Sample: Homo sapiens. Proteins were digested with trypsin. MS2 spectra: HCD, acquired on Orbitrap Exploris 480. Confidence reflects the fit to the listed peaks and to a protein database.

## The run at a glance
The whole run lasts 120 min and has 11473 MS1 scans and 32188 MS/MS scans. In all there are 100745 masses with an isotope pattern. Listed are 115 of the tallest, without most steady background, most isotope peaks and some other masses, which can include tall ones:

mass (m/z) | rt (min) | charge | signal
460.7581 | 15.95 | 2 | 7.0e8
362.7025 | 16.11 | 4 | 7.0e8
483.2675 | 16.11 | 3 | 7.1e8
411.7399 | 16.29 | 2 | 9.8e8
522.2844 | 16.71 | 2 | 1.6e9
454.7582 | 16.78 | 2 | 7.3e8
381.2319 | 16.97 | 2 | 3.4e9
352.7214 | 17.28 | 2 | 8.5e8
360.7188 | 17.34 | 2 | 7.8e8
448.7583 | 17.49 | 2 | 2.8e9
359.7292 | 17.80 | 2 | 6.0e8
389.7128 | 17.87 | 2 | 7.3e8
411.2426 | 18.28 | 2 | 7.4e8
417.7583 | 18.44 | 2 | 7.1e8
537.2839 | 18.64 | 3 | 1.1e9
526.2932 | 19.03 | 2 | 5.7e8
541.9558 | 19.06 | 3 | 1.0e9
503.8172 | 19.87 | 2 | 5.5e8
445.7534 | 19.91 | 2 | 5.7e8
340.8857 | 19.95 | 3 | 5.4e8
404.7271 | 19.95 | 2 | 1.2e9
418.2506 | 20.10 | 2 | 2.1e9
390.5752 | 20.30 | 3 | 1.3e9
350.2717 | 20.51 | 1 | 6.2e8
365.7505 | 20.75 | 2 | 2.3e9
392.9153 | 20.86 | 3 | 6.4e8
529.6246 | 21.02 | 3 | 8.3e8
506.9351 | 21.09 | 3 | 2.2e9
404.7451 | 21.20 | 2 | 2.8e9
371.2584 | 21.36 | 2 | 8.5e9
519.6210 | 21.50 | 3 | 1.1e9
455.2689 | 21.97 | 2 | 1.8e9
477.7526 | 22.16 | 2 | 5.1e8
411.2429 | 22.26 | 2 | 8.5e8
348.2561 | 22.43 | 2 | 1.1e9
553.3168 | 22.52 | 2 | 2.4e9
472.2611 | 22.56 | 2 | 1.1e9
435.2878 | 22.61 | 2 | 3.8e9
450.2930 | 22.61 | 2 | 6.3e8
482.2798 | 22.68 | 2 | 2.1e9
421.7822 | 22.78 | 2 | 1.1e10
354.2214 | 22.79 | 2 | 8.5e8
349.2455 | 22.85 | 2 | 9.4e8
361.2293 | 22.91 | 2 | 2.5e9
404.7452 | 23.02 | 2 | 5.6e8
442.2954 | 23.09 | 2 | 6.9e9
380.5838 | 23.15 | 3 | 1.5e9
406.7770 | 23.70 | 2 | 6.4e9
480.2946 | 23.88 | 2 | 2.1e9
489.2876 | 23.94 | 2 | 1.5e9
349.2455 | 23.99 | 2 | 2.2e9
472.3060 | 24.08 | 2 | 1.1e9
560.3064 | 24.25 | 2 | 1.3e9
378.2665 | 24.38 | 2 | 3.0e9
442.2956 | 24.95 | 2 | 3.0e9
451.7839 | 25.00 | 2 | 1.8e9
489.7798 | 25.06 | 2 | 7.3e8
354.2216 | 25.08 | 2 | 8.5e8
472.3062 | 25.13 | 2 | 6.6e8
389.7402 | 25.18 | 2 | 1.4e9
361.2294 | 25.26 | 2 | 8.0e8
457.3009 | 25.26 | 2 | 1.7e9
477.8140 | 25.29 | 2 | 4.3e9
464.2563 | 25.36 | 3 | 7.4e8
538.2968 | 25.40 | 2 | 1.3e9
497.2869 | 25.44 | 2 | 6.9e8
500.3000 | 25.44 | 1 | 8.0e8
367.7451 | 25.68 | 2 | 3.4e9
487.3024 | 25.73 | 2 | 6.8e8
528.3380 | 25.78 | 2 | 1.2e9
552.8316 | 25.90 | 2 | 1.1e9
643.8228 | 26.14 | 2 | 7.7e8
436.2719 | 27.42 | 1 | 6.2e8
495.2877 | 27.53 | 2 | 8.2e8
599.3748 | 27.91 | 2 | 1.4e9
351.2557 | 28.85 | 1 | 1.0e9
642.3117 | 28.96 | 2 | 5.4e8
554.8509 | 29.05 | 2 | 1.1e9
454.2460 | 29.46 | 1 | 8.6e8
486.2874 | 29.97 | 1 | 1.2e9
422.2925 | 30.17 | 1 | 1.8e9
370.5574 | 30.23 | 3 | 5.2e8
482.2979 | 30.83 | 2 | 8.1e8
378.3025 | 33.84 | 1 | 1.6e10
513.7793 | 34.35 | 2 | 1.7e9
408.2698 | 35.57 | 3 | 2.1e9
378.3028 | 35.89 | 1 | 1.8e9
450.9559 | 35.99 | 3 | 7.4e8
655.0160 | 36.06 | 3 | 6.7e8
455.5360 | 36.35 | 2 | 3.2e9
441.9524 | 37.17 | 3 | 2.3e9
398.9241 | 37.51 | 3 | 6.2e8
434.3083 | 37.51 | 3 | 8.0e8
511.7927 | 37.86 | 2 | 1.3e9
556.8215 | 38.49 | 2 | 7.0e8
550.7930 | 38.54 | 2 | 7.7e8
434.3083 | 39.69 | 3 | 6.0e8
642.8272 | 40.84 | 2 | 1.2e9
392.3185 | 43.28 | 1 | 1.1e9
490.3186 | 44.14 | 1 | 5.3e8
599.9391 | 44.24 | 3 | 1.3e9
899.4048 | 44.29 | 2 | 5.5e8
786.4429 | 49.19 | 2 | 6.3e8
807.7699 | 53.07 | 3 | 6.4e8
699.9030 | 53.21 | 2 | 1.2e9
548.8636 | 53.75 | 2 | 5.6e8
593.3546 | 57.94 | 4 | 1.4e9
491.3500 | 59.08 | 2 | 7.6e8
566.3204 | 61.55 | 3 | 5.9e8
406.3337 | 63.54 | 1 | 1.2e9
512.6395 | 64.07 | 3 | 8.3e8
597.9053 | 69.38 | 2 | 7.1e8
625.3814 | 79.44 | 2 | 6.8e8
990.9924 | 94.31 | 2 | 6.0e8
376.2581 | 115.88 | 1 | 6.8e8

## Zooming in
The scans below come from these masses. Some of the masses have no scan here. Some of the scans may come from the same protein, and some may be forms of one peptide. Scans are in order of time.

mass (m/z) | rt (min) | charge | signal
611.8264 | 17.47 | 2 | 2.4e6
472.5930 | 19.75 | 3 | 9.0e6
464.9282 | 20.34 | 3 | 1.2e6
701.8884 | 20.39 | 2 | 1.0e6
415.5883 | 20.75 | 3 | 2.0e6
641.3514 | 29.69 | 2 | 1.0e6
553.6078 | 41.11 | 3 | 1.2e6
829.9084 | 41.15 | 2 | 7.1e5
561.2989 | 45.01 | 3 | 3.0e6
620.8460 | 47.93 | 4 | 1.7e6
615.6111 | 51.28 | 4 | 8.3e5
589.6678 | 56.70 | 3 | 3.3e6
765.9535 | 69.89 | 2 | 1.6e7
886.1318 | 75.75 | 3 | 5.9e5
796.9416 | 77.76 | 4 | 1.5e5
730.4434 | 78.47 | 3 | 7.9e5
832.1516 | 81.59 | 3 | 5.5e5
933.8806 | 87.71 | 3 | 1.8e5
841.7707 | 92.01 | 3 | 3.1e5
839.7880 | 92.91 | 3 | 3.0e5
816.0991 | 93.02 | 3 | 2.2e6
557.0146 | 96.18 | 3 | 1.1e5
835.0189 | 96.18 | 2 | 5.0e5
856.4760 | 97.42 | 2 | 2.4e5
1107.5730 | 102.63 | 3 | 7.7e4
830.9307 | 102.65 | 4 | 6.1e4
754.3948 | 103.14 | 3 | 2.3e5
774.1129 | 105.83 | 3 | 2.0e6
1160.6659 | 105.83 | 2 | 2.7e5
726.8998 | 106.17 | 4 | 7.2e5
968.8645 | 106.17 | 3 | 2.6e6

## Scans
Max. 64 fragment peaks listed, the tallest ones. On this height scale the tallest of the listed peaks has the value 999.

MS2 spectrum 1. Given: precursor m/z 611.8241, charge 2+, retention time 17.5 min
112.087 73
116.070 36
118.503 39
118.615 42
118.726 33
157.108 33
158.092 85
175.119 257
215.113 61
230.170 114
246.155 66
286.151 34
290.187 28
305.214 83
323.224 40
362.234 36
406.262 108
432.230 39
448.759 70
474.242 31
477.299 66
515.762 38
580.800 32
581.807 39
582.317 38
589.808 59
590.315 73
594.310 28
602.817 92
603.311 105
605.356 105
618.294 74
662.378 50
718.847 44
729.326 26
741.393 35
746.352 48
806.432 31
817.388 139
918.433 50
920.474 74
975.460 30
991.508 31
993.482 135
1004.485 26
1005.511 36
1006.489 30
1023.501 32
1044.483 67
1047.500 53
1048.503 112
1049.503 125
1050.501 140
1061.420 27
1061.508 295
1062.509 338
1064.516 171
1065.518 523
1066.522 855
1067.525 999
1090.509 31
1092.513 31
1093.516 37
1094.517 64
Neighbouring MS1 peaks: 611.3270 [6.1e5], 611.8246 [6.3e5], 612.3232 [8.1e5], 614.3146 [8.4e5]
Top hit: (tmtpro)-TAQGSGGGAGR [near certain, 99%]
Source protein: Growth/differentiation factor 7 (GDF7, Q7Z4P5)
Annotation:
  112.087 imm(R-NH3)
  157.108 y1-H2O
  158.092 y1-NH3
  175.119 y1
  215.113 y2-NH3
  286.151 y3-NH3
  305.214 intact tag
  406.262 b1
  474.242 y6
  477.299 b2
  602.817 precursor-H2O++
  603.311 precursor-NH3++
  605.356 b3
  618.294 y8
  662.378 b4
  729.326 y9-NH3
  746.352 y9
  806.432 b6
  817.388 y10
  920.474 b8
  991.508 b9

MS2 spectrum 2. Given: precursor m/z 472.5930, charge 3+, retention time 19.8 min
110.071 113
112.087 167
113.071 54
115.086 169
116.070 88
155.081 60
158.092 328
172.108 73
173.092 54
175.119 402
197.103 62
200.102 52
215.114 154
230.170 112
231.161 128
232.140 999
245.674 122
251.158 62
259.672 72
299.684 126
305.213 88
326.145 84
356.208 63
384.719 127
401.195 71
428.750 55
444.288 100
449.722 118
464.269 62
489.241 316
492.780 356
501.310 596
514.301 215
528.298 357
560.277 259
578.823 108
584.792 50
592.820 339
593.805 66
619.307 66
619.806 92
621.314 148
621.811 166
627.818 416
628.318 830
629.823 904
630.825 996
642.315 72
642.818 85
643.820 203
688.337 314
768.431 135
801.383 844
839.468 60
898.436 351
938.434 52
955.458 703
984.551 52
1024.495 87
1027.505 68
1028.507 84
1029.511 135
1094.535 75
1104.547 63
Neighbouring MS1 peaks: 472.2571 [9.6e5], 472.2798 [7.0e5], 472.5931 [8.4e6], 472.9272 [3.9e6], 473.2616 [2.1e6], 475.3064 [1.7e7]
Top hit: (tmtpro)-RGPP(ox)GAAGAEGR [very likely, 90%]
Source protein: Collagen alpha-1(XI) chain (COL11A1, P12107)
Annotation:
  112.087 imm(R-NH3)
  155.081 internal GP
  158.092 y1-NH3
  175.119 y1
  200.102 internal GAA
  215.114 y2-NH3
  231.161 b1++
  232.140 y2
  251.158 b2-NH3++
  259.672 b2++
  299.684 b3-NH3++
  305.213 intact tag
  356.208 b4-NH3++
  384.719 b5-NH3++
  401.195 y9++
  428.750 b6++
  449.722 y10++
  464.269 b7++
  489.241 y5
  492.780 b8++
  501.310 b2-NH3
  528.298 b9++
  560.277 y6
  592.820 b10++
  688.337 y8
  768.431 b5-NH3
  801.383 y9
  839.468 b6-NH3
  898.436 y10
  938.434 y11-NH3
  955.458 y11
  984.551 b8

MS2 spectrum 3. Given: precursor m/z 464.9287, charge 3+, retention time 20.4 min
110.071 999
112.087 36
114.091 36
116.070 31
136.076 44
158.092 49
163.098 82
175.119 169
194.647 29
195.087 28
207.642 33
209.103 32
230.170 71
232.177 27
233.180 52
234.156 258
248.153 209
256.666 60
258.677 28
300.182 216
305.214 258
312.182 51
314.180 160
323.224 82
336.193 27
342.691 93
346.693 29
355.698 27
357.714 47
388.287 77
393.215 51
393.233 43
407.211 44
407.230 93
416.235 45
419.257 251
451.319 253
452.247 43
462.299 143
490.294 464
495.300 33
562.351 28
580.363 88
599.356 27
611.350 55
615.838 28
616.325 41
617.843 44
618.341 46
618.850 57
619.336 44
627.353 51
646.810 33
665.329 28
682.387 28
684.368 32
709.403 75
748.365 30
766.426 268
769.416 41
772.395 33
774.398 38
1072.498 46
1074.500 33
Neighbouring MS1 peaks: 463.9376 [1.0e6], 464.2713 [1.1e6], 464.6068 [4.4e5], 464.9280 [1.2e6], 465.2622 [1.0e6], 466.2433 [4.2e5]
Top hit: (tmtpro)-NAHGEEK(tmtpro) [near certain, 99%]
Source protein: Inter-alpha-trypsin inhibitor heavy chain H3 (ITIH3, Q06033)
Annotation:
  110.071 imm(H)
  195.087 internal HG
  209.103 internal AH
  305.214 intact tag
  314.180 b3++
  342.691 b4++
  346.693 y3-NH3++
  407.211 b5++
  419.257 b1
  451.319 y1
  452.247 y5++
  462.299 a2
  490.294 b2
  562.351 y2-H2O
  580.363 y2
  599.356 a3
  627.353 b3
  684.368 b4
  709.403 y3
  766.426 y4

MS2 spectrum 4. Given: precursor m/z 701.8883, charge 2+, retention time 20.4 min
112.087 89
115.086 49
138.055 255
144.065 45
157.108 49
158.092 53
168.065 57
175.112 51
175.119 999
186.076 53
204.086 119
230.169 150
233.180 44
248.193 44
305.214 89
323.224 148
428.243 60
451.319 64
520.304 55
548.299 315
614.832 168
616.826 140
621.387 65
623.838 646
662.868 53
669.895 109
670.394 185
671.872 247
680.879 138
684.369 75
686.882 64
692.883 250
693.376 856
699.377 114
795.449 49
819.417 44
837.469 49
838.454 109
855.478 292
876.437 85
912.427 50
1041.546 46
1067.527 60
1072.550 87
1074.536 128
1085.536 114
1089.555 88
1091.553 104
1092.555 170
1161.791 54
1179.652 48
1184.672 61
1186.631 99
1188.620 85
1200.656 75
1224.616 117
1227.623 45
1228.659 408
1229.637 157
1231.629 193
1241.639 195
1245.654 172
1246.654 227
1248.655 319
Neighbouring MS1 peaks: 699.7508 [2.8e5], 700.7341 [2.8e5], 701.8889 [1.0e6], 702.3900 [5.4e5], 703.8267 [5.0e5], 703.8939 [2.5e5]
Top hit: (tmtpro)-GGEPSSGPVRR [likely, 65%]
Source protein: Cytokine receptor-like factor 1 (CRLF1, O75462), if the peptide is right
Annotation:
  112.087 imm(R-NH3)
  157.108 y1-H2O
  158.092 y1-NH3
  175.119 y1
  305.214 intact tag
  428.243 y8++
  520.304 a3
  548.299 b3
  614.832 b10++
  692.883 precursor-H2O++
  693.376 precursor-NH3++
  819.417 b6
  837.469 y8-H2O
  838.454 y8-NH3
  855.478 y8
  876.437 b7
  1041.546 y10
  1072.550 b9
  1200.656 a10
  1228.659 b10

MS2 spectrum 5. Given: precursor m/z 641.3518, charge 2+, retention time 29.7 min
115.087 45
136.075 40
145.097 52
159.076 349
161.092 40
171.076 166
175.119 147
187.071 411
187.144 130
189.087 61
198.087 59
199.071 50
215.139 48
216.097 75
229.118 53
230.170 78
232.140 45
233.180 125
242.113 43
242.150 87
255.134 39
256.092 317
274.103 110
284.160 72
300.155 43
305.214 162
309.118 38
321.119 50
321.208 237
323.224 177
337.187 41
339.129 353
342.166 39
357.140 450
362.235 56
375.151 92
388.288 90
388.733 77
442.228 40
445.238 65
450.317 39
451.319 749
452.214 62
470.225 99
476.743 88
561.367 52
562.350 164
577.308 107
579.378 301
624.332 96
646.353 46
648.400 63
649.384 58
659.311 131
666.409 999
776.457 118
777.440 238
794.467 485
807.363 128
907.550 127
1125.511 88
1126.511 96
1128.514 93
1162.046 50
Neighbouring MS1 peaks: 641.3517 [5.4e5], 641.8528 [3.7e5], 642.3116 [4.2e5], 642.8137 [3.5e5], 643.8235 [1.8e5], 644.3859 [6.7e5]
Top hit: DASTLQSQK(tmtpro) [near certain, 99%]
Source protein: High mobility group nucleosome-binding domain-containing protein 4 (HMGN4, O00479)
Annotation:
  159.076 a2
  161.092 internal ST-CO
  171.076 internal ST-H2O
  187.071 b2
  187.144 internal TL-CO
  189.087 internal ST
  198.087 internal QS-H2O
  215.139 internal TL
  216.097 internal QS
  242.150 internal LQ
  256.092 b3-H2O
  274.103 b3
  305.214 intact tag
  357.140 b4-H2O
  375.151 b4
  388.733 y4-H2O++
  451.319 y1
  470.225 b5-H2O
  561.367 y2-H2O
  562.350 y2-NH3
  579.378 y2
  648.400 y3-H2O
  649.384 y3-NH3
  666.409 y3
  776.457 y4-H2O
  777.440 y4-NH3
  794.467 y4
  907.550 y5

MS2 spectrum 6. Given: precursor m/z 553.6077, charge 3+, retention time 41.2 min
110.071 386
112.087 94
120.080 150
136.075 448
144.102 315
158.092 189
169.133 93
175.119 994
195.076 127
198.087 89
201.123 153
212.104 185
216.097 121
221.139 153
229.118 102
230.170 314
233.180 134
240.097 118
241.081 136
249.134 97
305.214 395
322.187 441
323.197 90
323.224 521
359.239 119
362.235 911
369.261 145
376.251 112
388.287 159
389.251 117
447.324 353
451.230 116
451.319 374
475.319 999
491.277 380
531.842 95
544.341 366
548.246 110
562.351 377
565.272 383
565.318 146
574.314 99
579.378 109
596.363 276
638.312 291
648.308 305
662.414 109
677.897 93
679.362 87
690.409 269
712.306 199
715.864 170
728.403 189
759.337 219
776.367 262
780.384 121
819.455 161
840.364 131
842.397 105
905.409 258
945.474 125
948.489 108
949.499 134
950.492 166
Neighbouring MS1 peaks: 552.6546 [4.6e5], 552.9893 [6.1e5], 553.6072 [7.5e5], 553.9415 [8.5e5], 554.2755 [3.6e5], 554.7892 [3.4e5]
Top hit: (tmtpro)-GISQEQM(ox)NEFR [near certain, 99%]
Source protein: Alpha-actinin-1 (ACTN1, P12814)
Annotation:
  112.087 imm(R-NH3)
  120.080 imm(F)
  158.092 y1-NH3
  175.119 y1
  198.087 internal SQ-H2O
  201.123 internal IS
  216.097 internal SQ
  305.214 intact tag
  322.187 y2
  362.235 b1
  447.324 a2
  451.230 y3
  475.319 b2
  544.341 b3-H2O
  548.246 y4-NH3
  562.351 b3
  565.272 y4
  648.308 y5-CH4SO
  662.414 a4
  690.409 b4
  712.306 y5
  776.367 y6-CH4SO
  819.455 b5
  840.364 y6
  905.409 y7-CH4SO

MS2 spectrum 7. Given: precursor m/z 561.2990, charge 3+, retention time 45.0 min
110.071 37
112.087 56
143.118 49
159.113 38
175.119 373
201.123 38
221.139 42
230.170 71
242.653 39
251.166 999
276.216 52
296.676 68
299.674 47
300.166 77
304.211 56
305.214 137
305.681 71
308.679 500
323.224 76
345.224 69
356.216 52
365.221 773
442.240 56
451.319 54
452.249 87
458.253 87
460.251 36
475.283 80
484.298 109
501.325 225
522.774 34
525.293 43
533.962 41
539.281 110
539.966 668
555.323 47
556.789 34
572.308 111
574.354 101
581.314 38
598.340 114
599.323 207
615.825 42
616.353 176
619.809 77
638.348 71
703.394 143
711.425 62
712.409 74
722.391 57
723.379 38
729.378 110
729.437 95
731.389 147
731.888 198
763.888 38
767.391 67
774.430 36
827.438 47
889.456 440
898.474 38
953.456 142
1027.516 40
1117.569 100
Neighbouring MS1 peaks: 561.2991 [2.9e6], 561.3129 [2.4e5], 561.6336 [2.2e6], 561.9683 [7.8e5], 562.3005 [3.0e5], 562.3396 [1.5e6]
Top hit: (tmtpro)-M(ox)SVEADIN(deam)GLRR [near certain, 99%]
Source protein: Keratin, type I cytoskeletal 14 (KRT14, P02533) (or a close relative), a common contaminant
Annotation:
  112.087 imm(R-NH3)
  175.119 y1
  242.653 y4-NH3++
  251.166 y4++
  300.166 y5-NH3++
  305.214 intact tag
  308.679 y5++
  365.221 y6++
  442.240 internal N(deam)GLR
  452.249 b1
  458.253 y8++
  475.283 b2-CH4SO
  484.298 y4-NH3
  501.325 y4
  522.774 y9++
  539.281 b2
  539.966 precursor-CH4SO+++
  572.308 y10++
  574.354 b3-CH4SO
  599.323 y5-NH3
  615.825 y11++
  616.353 y5
  638.348 b3
  703.394 b4-CH4SO
  712.409 y6-NH3
  729.437 y6
  767.391 b4
  774.430 b5-CH4SO
  827.438 y7-NH3
  889.456 b6-CH4SO
  898.474 y8-NH3
  953.456 b6
  1027.516 y9-NH3
  1117.569 b8-CH4SO

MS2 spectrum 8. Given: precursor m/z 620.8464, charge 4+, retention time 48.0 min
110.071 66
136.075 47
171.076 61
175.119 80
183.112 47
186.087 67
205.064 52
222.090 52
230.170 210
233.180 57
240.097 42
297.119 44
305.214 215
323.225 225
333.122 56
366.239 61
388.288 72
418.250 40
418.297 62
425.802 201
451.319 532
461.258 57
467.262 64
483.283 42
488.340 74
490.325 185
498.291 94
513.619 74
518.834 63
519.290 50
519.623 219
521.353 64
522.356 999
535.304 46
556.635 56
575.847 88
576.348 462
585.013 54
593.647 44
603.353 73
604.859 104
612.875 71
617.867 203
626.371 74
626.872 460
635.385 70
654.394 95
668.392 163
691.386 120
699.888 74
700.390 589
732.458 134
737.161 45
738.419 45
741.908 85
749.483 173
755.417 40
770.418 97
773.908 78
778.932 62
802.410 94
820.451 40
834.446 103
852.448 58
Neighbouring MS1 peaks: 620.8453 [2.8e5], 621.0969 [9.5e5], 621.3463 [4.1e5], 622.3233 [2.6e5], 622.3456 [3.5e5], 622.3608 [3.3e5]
Top hit: (tmtpro)-LK(tmtpro)EGDTM(ox)M(ox)GQQVAK(tmtpro) [near certain, 99%]
Source protein: Prostaglandin reductase 1 (PTGR1, Q14914)
Annotation:
  186.087 internal GQ
  205.064 internal M(ox)G
  305.214 intact tag
  333.122 internal M(ox)GQ
  418.297 b1
  425.802 b2++
  451.319 y1
  490.325 b3++
  518.834 b4++
  522.356 y2
  576.348 b5++
  617.867 b6-H2O++
  626.872 b6++
  691.386 b7-H2O++
  700.390 b7++
  732.458 y4-NH3
  749.483 y4
  773.908 b8++
  802.410 b9++

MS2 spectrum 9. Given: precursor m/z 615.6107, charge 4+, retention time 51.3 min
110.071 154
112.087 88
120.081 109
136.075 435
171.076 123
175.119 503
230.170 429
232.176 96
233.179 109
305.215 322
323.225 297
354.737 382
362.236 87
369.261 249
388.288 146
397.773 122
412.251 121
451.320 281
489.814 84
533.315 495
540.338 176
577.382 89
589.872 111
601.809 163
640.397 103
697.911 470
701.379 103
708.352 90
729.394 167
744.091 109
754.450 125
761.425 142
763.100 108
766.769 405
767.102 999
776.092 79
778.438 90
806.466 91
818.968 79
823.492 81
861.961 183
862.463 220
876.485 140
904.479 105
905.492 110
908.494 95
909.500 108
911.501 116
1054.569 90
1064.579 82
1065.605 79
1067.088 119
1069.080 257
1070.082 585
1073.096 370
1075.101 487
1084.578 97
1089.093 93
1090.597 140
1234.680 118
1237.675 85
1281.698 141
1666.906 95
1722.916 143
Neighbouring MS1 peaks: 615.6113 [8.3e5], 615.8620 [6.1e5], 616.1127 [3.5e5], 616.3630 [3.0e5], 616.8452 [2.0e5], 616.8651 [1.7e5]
Top hit: (tmtpro)-K(tmtpro)GPSTVTDLEDTK(tmtpro)R [near certain, 99%]
Source protein: AP-2 complex subunit alpha-2 (AP2A2, O94973)
Annotation:
  112.087 imm(R-NH3)
  175.119 y1
  305.215 intact tag
  354.737 y3++
  369.261 b1++
  397.773 b2++
  412.251 y4++
  489.814 b4++
  533.315 y6++
  540.338 b5++
  589.872 b6++
  640.397 b7++
  697.911 b8++
  754.450 b9++
  806.466 y4-NH3
  818.968 b10++
  823.492 y4
  861.961 y13++
  862.463 y13++ iso1
  876.485 b11++
  1281.698 y8
  1722.916 y13

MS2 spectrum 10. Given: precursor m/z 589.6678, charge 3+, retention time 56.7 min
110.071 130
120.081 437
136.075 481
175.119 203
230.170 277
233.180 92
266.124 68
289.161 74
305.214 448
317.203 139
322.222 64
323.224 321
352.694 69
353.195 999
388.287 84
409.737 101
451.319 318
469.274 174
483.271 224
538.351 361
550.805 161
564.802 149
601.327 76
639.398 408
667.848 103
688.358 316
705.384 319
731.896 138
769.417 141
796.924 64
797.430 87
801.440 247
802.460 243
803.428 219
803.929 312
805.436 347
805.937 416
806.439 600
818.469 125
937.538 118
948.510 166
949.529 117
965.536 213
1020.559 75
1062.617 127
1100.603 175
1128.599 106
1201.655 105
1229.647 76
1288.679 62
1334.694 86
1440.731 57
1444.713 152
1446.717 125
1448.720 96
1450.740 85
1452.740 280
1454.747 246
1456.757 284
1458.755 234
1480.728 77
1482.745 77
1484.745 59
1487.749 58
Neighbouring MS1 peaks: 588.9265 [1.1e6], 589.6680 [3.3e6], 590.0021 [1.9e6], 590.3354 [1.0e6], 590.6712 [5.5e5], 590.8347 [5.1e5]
Top hit: (tmtpro)-REDIFYTSK(tmtpro) [near certain, 99%]
Source protein: Aldo-keto reductase family 1 member C1 (AKR1C1, Q04828) (or a close relative)
Annotation:
  120.081 imm(F)
  136.075 imm(Y)
  305.214 intact tag
  353.195 b3++
  409.737 b4++
  451.319 y1
  483.271 b5++
  538.351 y2
  564.802 b6++
  639.398 y3
  688.358 b3-NH3
  705.384 b3
  801.440 b4-NH3
  802.460 y4
  818.469 b4
  937.538 a5
  948.510 b5-NH3
  949.529 y5
  965.536 b5
  1062.617 y6
  1100.603 a6
  1128.599 b6
  1201.655 a7
  1229.647 b7
  1288.679 y8-H2O

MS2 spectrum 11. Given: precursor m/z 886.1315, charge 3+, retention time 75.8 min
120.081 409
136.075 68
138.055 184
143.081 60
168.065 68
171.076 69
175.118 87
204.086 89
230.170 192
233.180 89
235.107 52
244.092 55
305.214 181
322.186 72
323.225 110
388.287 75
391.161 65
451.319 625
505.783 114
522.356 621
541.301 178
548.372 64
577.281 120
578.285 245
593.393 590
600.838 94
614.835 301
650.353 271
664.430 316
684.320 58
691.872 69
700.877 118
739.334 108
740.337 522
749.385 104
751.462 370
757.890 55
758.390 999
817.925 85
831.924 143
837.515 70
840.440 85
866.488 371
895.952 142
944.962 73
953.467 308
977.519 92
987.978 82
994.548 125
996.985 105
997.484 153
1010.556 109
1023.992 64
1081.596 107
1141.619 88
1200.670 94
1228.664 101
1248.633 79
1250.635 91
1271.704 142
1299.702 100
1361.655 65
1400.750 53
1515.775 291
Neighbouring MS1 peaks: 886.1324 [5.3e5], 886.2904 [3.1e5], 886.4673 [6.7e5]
Top hit: (tmtpro)-RLYGSEAFATDFQDSAAAK(tmtpro) [near certain, 99%]
Source protein: Alpha-1-antichymotrypsin (SERPINA3, P01011)
Annotation:
  120.081 imm(F)
  136.075 imm(Y)
  143.081 internal AA
  244.092 internal QD
  305.214 intact tag
  391.161 internal DFQ
  451.319 y1
  505.783 b6++
  522.356 y2
  541.301 b7++
  593.393 y3
  614.835 b8++
  650.353 b9++
  664.430 y4
  691.872 b10-H2O++
  700.877 b10++
  749.385 b11-H2O++
  751.462 y5
  758.390 b11++
  831.924 b12++
  866.488 y6
  895.952 b13++
  944.962 b14-NH3++
  953.467 b14++
  977.519 y7-NH3
  987.978 b15-H2O++
  994.548 y7
  996.985 b15++
  997.484 b15++ iso1
  1010.556 b6
  1023.992 b16-NH3++
  1081.596 b7
  1141.619 y8
  1200.670 a8
  1228.664 b8
  1271.704 a9
  1299.702 b9
  1400.750 b10
  1515.775 b11

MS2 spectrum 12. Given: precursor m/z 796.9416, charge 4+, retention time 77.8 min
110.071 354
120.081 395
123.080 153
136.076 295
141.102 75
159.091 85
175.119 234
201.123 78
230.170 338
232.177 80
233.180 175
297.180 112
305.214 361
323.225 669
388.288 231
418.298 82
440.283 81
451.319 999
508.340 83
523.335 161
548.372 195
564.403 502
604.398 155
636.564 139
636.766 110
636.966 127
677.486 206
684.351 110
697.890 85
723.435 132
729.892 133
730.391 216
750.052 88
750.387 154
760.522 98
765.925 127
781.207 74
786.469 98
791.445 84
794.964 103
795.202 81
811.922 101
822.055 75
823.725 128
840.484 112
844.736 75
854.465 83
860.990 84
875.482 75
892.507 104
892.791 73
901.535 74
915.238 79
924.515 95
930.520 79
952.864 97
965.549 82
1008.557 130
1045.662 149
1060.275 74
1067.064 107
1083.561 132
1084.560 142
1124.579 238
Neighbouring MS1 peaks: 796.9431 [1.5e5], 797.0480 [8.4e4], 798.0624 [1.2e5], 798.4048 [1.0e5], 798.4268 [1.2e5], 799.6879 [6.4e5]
Top hit: not identified

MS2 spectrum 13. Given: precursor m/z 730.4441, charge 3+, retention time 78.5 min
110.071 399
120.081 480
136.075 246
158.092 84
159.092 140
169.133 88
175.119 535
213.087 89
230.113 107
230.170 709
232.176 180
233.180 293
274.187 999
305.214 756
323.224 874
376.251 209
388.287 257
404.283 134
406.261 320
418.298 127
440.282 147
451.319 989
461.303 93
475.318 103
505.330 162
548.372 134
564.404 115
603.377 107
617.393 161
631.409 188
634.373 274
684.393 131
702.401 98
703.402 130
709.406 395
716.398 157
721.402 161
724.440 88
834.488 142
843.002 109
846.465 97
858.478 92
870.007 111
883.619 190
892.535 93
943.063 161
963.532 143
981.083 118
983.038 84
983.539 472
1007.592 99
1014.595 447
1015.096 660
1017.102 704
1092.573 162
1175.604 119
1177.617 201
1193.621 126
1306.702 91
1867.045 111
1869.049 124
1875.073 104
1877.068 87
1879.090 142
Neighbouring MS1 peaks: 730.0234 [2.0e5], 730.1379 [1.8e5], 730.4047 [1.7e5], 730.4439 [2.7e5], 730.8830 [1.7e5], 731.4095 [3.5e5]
Top hit: (tmtpro)-TVESLEETLK(tmtpro)K(tmtpro) [near certain, 99%]
Source protein: Prostaglandin reductase 1 (PTGR1, Q14914)
Annotation:
  305.214 intact tag
  406.261 b1
  451.319 y1
  505.330 b2
  634.373 b3
  721.402 b4
  724.440 precursor-H2O+++
  834.488 b5
  843.002 y9++
  870.007 b10++
  883.619 y2
  892.535 y10++
  963.532 b6
  1092.573 b7
  1175.604 b8-H2O
  1193.621 b8
  1306.702 b9

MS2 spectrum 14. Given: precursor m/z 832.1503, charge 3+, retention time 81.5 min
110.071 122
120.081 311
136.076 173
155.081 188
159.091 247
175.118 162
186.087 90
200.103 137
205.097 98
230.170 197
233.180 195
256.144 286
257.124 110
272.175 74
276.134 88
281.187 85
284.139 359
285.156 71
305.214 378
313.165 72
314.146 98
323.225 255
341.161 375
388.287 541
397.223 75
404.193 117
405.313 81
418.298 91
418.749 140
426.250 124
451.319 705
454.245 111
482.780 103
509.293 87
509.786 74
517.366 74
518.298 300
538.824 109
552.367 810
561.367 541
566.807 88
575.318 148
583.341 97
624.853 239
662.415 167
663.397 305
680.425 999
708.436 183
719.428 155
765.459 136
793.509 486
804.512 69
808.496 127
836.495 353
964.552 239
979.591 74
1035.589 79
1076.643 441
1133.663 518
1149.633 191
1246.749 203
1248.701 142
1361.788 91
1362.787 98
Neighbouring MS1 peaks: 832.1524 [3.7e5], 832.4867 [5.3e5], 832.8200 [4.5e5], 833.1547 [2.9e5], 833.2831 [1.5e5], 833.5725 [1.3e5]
Top hit: K(tmtpro)QFGAQANVIGPWIQTK(tmtpro) [near certain, 99%]
Source protein: Alpha-actinin-1 (ACTN1, P12814)
Annotation:
  120.081 imm(F)
  155.081 internal GP
  159.091 imm(W)
  186.087 internal AN
  200.103 internal AQ
  205.097 internal FG
  256.144 internal PW-CO
  257.124 internal GAQ
  276.134 internal QF
  281.187 b2++
  284.139 internal PW
  285.156 internal ANV
  305.214 intact tag
  314.146 internal QAN
  341.161 internal GPW
  397.223 internal PWI
  404.193 internal QFGA
  405.313 a1
  418.749 b5++
  451.319 y1
  454.245 internal IGPW
  482.780 b6++
  509.293 b7-H2O++
  509.786 b7-NH3++
  518.298 b7++
  538.824 y6++
  552.367 y2
  561.367 b2
  566.807 b8-NH3++
  575.318 b8++
  624.853 b9++
  662.415 y3-H2O
  663.397 y3-NH3
  680.425 y3
  708.436 b3
  765.459 b4
  793.509 y4
  808.496 a5
  836.495 b5
  964.552 b6
  979.591 y5
  1035.589 b7
  1076.643 y6
  1133.663 y7
  1149.633 b8
  1246.749 y8
  1248.701 b9
  1361.788 b10
  1362.787 b10 iso1

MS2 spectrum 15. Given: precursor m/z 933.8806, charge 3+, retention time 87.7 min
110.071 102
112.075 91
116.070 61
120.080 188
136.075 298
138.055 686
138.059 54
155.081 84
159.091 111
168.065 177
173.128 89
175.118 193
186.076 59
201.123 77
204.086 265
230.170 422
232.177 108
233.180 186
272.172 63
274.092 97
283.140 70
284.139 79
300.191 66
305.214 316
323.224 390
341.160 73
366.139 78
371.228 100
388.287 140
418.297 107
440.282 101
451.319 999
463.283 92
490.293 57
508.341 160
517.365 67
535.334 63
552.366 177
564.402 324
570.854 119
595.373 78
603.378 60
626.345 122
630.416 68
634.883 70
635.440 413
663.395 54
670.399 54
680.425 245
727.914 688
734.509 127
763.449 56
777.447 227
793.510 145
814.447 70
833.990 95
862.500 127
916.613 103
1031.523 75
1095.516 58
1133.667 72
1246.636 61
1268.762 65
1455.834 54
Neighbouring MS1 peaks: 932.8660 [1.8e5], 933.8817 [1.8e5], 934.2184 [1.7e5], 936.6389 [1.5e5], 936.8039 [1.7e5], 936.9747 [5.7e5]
Against scan 14, the neutral mass is about 305.19 Da heavier. Shared peaks include that scan's y1, y2, y3, y4 and y7. Moved by the same mass, divided by the ion's charge: scan 14's b8++ to 727.914, b9++ to 777.447.
Top hit: (tmtpro)-K(tmtpro)QFGAQAN(deam)VIGPWIQTK(tmtpro) [near certain, 99%]
Source protein: Alpha-actinin-1 (ACTN1, P12814)
Annotation:
  120.080 imm(F)
  159.091 imm(W)
  305.214 intact tag
  341.160 internal GPW
  451.319 y1
  490.293 y5++
  535.334 b4++
  552.366 y2
  570.854 b5++
  634.883 b6++
  663.395 y3-NH3
  670.399 b7++
  680.425 y3
  727.914 b8++
  777.447 b9++
  793.510 y4
  833.990 b10++
  862.500 b11++
  1133.667 y7
  1268.762 b6

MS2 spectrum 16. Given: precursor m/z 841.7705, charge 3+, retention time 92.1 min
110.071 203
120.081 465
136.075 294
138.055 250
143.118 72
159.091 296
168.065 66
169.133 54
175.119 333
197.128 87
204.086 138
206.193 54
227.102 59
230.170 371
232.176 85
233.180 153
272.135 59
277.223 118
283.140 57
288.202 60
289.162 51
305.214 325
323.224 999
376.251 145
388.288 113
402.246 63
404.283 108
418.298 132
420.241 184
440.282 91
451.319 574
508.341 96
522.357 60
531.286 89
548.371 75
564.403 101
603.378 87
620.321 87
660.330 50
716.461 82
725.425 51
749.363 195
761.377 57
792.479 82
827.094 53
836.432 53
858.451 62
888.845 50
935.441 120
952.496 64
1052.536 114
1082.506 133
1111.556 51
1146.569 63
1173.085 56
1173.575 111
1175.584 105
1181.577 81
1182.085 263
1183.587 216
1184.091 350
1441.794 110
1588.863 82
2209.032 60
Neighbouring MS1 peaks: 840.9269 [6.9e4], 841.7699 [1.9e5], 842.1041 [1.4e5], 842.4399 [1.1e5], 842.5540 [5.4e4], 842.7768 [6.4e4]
Top hit: (tmtpro)-DAEEWFFTK(tmtpro)TEELNR [near certain, 99%]
Source protein: Keratin, type I cytoskeletal 14 (KRT14, P02533) (or a close relative), a common contaminant
Annotation:
  120.081 imm(F)
  159.091 imm(W)
  175.119 y1
  272.135 y2-NH3
  289.162 y2
  305.214 intact tag
  402.246 y3
  420.241 b1
  531.286 y4
  620.321 b3
  660.330 y5
  749.363 b4
  761.377 y6
  935.441 b5
  952.496 y12++
  1052.536 y14++
  1082.506 b6
  1441.794 y9
  1588.863 y10

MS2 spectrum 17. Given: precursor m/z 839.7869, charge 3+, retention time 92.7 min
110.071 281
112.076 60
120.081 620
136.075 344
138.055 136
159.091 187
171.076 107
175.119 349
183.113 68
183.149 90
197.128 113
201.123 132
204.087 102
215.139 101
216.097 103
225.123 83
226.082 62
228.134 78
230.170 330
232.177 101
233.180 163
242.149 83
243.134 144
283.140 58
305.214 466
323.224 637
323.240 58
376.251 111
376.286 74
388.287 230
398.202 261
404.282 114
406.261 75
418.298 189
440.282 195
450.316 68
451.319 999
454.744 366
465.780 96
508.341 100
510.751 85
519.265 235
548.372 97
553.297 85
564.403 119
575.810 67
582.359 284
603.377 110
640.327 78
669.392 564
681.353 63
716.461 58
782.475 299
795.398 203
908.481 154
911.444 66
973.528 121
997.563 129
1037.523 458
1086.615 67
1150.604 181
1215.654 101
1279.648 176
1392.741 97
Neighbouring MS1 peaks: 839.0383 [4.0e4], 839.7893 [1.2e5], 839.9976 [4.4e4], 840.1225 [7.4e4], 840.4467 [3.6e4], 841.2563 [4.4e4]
Top hit: (tmtpro)-TM(ox)QNLEIELQSQLSMK(tmtpro) [near certain, 99%]
Source protein: Keratin, type I cytoskeletal 14 (KRT14, P02533) (or a close relative), a common contaminant
Annotation:
  305.214 intact tag
  406.261 b1
  451.319 y1
  553.297 b2
  582.359 y2
  669.392 y3
  681.353 b3
  782.475 y4
  795.398 b4
  908.481 b5
  973.528 b6-CH4SO
  997.563 y6
  1037.523 b6
  1086.615 b7-CH4SO
  1150.604 b7
  1215.654 b8-CH4SO
  1279.648 b8
  1392.741 b9

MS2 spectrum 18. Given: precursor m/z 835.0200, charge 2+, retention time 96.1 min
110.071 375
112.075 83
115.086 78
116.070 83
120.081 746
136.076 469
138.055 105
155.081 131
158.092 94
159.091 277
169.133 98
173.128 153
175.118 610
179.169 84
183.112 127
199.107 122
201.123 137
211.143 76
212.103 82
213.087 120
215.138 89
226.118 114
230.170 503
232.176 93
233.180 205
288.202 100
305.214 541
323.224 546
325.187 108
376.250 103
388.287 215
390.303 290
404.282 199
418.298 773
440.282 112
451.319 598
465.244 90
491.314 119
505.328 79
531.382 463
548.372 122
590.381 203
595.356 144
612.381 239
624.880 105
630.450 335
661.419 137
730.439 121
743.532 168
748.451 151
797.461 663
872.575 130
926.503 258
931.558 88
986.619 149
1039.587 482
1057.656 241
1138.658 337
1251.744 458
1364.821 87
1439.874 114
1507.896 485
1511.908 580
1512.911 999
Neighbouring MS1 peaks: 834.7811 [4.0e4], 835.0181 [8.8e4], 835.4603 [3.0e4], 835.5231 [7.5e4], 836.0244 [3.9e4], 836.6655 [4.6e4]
Top hit: (tmtpro)-LLVLEGGAPGAVLR [near certain, 99%]
Source protein: Golgi-associated kinase 1B (GASK1B, Q6UWH4)
Annotation:
  158.092 y1-NH3
  175.118 y1
  226.118 internal GAP
  288.202 y2
  305.214 intact tag
  325.187 internal PGAV
  390.303 a1
  418.298 b1
  531.382 b2
  595.356 y6-NH3
  612.381 y6
  630.450 b3
  743.532 b4
  797.461 y9
  872.575 b5
  926.503 y10
  986.619 b7
  1039.587 y11
  1057.656 b8
  1138.658 y12
  1251.744 y13

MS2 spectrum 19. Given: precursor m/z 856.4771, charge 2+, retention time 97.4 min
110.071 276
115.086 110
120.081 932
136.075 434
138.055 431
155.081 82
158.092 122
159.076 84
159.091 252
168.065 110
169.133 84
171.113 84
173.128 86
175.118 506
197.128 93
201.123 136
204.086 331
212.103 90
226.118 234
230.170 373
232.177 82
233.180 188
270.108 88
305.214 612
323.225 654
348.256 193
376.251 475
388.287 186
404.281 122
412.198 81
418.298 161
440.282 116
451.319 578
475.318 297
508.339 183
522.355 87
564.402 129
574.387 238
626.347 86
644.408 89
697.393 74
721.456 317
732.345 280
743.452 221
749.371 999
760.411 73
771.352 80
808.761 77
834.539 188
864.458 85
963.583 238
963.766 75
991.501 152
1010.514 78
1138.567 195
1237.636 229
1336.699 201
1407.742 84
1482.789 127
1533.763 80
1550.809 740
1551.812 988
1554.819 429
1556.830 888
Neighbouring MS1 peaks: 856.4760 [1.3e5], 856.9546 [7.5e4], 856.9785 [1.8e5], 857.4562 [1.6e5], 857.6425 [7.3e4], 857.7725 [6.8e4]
Top hit: (tmtpro)-AVVFLEPQWYR [near certain, 99%]
Source protein: Low affinity immunoglobulin gamma Fc region receptor III-A (FCGR3A, P08637)
Annotation:
  120.081 imm(F)
  136.075 imm(Y)
  158.092 y1-NH3
  159.091 imm(W)
  175.118 y1
  305.214 intact tag
  348.256 a1
  376.251 b1
  412.198 internal PQW
  475.318 b2
  574.387 b3
  721.456 b4
  732.345 y5-NH3
  749.371 y5
  834.539 b5
  963.583 b6
  991.501 y7
  1138.567 y8
  1237.636 y9
  1336.699 y10

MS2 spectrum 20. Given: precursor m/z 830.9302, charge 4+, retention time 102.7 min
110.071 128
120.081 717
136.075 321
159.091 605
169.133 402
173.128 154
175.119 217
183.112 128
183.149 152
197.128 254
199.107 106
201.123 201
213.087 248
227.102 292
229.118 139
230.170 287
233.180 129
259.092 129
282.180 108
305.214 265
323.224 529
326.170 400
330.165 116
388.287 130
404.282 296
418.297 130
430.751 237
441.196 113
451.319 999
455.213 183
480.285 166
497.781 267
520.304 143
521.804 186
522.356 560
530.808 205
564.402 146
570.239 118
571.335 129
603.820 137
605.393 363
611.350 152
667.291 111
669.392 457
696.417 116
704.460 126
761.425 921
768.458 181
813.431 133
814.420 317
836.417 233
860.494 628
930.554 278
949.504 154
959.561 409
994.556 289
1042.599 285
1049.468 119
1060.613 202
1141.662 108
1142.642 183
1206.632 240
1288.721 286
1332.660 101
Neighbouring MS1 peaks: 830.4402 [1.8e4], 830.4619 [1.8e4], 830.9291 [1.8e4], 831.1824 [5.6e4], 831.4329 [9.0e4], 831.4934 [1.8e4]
Top hit: (tmtpro)-VWGNVVTVEWADPVEEPDPEVM(ox)AK(tmtpro) [near certain, 99%]
Source protein: Heterogeneous nuclear ribonucleoprotein R (HNRNPR, O43390)
Annotation:
  159.091 imm(W)
  169.133 internal PV-CO
  173.128 internal VT-CO
  183.112 internal VT-H2O
  197.128 internal PV
  199.107 internal EP-CO
  201.123 internal VT
  213.087 internal DP
  227.102 internal EP
  229.118 internal VE
  259.092 internal EE
  305.214 intact tag
  326.170 internal PVE
  330.165 internal TVE
  404.282 b1
  441.196 internal DPVE
  451.319 y1
  455.213 internal PVEE
  497.781 y6++
  522.356 y2
  603.820 y8++
  605.393 y3-CH4SO
  667.291 internal PVEEPD
  669.392 y3
  704.460 y4-CH4SO
  761.425 b4
  768.458 y4
  860.494 b5
  930.554 y6-CH4SO
  959.561 b6
  994.556 y6
  1042.599 b7-H2O
  1060.613 b7
  1141.662 b8-H2O
  1142.642 b8-NH3
  1206.632 y8
  1288.721 b9

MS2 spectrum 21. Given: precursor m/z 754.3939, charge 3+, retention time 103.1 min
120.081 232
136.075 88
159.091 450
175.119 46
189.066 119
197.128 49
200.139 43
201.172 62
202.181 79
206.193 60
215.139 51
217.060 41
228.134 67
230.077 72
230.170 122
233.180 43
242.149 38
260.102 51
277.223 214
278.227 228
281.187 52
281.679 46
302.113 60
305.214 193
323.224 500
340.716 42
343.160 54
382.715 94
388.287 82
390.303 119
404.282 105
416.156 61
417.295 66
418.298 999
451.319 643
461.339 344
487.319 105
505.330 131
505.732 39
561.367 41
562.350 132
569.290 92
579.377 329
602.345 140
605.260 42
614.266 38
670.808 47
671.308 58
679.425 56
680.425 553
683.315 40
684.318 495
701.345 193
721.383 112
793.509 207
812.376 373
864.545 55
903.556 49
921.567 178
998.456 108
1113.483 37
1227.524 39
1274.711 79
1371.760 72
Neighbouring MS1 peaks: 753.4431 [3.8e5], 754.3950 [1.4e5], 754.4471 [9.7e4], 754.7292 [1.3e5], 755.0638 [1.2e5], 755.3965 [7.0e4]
Top hit: (tmtpro)-IC(triox)DQWDNLGALTQK(tmtpro) [very likely, 90%]
Source protein: Alpha-actinin-1 (ACTN1, P12814)
Annotation:
  159.091 imm(W)
  197.128 internal LT-H2O
  200.139 internal NL-CO
  215.139 internal LT
  228.134 internal NL
  230.077 internal DN
  242.149 internal LGA
  281.679 y2-NH3++
  302.113 internal WD
  305.214 intact tag
  340.716 y3++
  343.160 internal DNL
  390.303 a1
  416.156 internal WDN
  418.298 b1
  451.319 y1
  561.367 y2-H2O
  562.350 y2-NH3
  569.290 b2
  579.377 y2
  680.425 y3
  684.318 b3
  793.509 y4
  812.376 b4
  864.545 y5
  903.556 y6-H2O
  921.567 y6
  998.456 b5
  1113.483 b6
  1227.524 b7

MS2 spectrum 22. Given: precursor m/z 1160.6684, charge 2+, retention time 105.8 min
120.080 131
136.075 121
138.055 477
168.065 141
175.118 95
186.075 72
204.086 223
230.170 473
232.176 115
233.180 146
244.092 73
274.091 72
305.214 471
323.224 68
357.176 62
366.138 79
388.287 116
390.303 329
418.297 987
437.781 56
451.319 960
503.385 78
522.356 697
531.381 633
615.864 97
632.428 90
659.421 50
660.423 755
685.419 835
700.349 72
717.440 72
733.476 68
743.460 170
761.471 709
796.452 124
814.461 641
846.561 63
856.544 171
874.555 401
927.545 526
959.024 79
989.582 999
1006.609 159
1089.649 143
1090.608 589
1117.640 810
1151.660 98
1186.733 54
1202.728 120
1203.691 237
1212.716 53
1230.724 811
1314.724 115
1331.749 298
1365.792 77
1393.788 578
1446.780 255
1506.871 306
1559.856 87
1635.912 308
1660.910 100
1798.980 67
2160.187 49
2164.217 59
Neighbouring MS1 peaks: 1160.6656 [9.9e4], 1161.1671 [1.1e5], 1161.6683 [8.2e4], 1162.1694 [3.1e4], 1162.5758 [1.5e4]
Top hit: (tmtpro)-LLETIDQLYLEYAK(tmtpro) [near certain, 99%]
Source protein: Alpha-actinin-1 (ACTN1, P12814)
Annotation:
  136.075 imm(Y)
  244.092 internal DQ
  305.214 intact tag
  357.176 internal IDQ
  390.303 a1
  418.297 b1
  451.319 y1
  503.385 a2
  522.356 y2
  531.381 b2
  632.428 a3
  660.423 b3
  685.419 y3
  733.476 a4
  743.460 b4-H2O
  761.471 b4
  796.452 y4-H2O
  814.461 y4
  846.561 a5
  856.544 b5-H2O
  874.555 b5
  927.545 y5
  989.582 b6
  1089.649 a7
  1090.608 y6
  1117.640 b7
  1151.660 precursor-H2O++
  1202.728 a8
  1203.691 y7
  1212.716 b8-H2O
  1230.724 b8
  1314.724 y8-NH3
  1331.749 y8
  1365.792 a9
  1393.788 b9
  1446.780 y9
  1506.871 b10
  1559.856 y10
  1635.912 b11
  1660.910 y11
  1798.980 b12

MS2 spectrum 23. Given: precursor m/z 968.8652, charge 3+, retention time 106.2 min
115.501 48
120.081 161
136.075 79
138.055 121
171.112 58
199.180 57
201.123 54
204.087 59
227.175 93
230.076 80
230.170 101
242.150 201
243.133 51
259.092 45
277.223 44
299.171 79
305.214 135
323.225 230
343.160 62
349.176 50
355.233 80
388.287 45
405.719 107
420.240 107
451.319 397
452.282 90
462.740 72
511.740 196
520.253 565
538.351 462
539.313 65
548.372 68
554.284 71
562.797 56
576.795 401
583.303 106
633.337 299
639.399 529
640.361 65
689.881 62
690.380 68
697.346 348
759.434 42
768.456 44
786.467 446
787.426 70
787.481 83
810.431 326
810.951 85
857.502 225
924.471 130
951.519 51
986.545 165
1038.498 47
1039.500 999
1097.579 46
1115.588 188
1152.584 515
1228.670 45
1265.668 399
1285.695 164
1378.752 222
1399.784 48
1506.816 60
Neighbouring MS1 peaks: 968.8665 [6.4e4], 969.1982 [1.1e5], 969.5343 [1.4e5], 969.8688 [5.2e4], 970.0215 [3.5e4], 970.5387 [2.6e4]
Top hit: (tmtpro)-DYNLNDILLQLGIEEAFTSK(tmtpro) [near certain, 99%]
Source protein: Alpha-1-antichymotrypsin (SERPINA3, P01011)
Annotation:
  120.081 imm(F)
  136.075 imm(Y)
  171.112 internal LG
  199.180 internal IL-CO
  227.175 internal IL
  230.076 internal ND
  242.150 internal LQ
  243.133 internal IE
  259.092 internal EE
  299.171 internal QLG
  305.214 intact tag
  343.160 internal LND
  355.233 internal LLQ
  420.240 b1
  451.319 y1
  538.351 y2
  583.303 b2
  639.399 y3
  697.346 b3
  768.456 y4-H2O
  786.467 y4
  810.431 b4
  857.502 y5
  924.471 b5
  986.545 y6
  1039.500 b6
  1097.579 y7-H2O
  1115.588 y7
  1152.584 b7
  1228.670 y8
  1265.668 b8
  1285.695 y9
  1378.752 b9
  1506.816 b10

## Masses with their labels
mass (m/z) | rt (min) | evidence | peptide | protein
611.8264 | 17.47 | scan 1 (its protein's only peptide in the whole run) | (tmtpro)-TAQGSGGGAGR | GDF7 (rests on one peptide)
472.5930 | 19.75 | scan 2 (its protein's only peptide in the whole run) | (tmtpro)-RGPP(ox)GAAGAEGR | COL11A1 (rests on one peptide)
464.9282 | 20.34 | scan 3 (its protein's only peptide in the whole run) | (tmtpro)-NAHGEEK(tmtpro) | ITIH3 (rests on one peptide)
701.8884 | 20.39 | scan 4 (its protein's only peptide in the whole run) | (tmtpro)-GGEPSSGPVRR (uncertain) | CRLF1, if the peptide is right (rests on one peptide)
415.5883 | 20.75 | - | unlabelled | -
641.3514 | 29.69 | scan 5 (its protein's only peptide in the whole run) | DASTLQSQK(tmtpro) | HMGN4 (rests on one peptide)
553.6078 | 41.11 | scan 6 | (tmtpro)-GISQEQM(ox)NEFR | ACTN1
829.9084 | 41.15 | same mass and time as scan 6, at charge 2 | (tmtpro)-GISQEQM(ox)NEFR | ACTN1
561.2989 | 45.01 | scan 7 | (tmtpro)-M(ox)SVEADIN(deam)GLRR | KRT14 (or a close relative), a contaminant
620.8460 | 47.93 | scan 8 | (tmtpro)-LK(tmtpro)EGDTM(ox)M(ox)GQQVAK(tmtpro) | PTGR1
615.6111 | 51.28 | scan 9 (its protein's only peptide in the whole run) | (tmtpro)-K(tmtpro)GPSTVTDLEDTK(tmtpro)R | AP2A2 (rests on one peptide)
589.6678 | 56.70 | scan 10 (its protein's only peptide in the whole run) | (tmtpro)-REDIFYTSK(tmtpro) | AKR1C1 (or a close relative) (rests on one peptide)
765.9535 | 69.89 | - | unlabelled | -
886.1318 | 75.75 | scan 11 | (tmtpro)-RLYGSEAFATDFQDSAAAK(tmtpro) | SERPINA3
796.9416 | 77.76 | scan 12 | unlabelled | -
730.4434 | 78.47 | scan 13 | (tmtpro)-TVESLEETLK(tmtpro)K(tmtpro) | PTGR1
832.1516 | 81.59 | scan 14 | K(tmtpro)QFGAQANVIGPWIQTK(tmtpro) | ACTN1
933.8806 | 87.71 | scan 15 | (tmtpro)-K(tmtpro)QFGAQAN(deam)VIGPWIQTK(tmtpro) | ACTN1
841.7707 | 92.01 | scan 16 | (tmtpro)-DAEEWFFTK(tmtpro)TEELNR | KRT14 (or a close relative), a contaminant
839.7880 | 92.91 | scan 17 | (tmtpro)-TM(ox)QNLEIELQSQLSMK(tmtpro) | KRT14 (or a close relative), a contaminant
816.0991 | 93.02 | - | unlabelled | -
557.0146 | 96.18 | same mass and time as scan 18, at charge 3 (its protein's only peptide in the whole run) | (tmtpro)-LLVLEGGAPGAVLR | GASK1B (rests on one peptide)
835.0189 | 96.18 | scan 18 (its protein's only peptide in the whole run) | (tmtpro)-LLVLEGGAPGAVLR | GASK1B (rests on one peptide)
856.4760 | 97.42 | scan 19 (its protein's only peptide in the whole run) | (tmtpro)-AVVFLEPQWYR | FCGR3A (rests on one peptide)
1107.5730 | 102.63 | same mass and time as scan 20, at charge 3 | (tmtpro)-VWGNVVTVEWADPVEEPDPEVM(ox)AK(tmtpro) | HNRNPR
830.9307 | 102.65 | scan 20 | (tmtpro)-VWGNVVTVEWADPVEEPDPEVM(ox)AK(tmtpro) | HNRNPR
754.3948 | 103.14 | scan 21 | (tmtpro)-IC(triox)DQWDNLGALTQK(tmtpro) | ACTN1
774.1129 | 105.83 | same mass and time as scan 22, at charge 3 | (tmtpro)-LLETIDQLYLEYAK(tmtpro) | ACTN1
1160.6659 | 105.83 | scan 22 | (tmtpro)-LLETIDQLYLEYAK(tmtpro) | ACTN1
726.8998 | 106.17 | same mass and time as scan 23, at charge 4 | (tmtpro)-DYNLNDILLQLGIEEAFTSK(tmtpro) | SERPINA3
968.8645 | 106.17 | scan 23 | (tmtpro)-DYNLNDILLQLGIEEAFTSK(tmtpro) | SERPINA3

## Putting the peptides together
- Scans 6, 14, 15, 21 and 22: 4 peptides of Alpha-actinin-1 (ACTN1, P12814). These scans cover residues 479-492, 503-516, 633-649 and 742-752 of its 892 residues.
- Scans 7, 16 and 17: 3 peptides of Keratin, type I cytoskeletal 14 (KRT14, P02533), a common contaminant. These scans cover residues 212-223, 301-315 and 337-352 of its 472 residues. 1 of the peptides could also come from a close relative.
- Scans 8 and 13: 2 peptides of Prostaglandin reductase 1 (PTGR1, Q14914). These scans cover residues 57-70 and 195-205 of its 329 residues.
- Scans 11 and 23: 2 peptides of Alpha-1-antichymotrypsin (SERPINA3, P01011). These scans cover residues 159-177 and 321-340 of its 423 residues.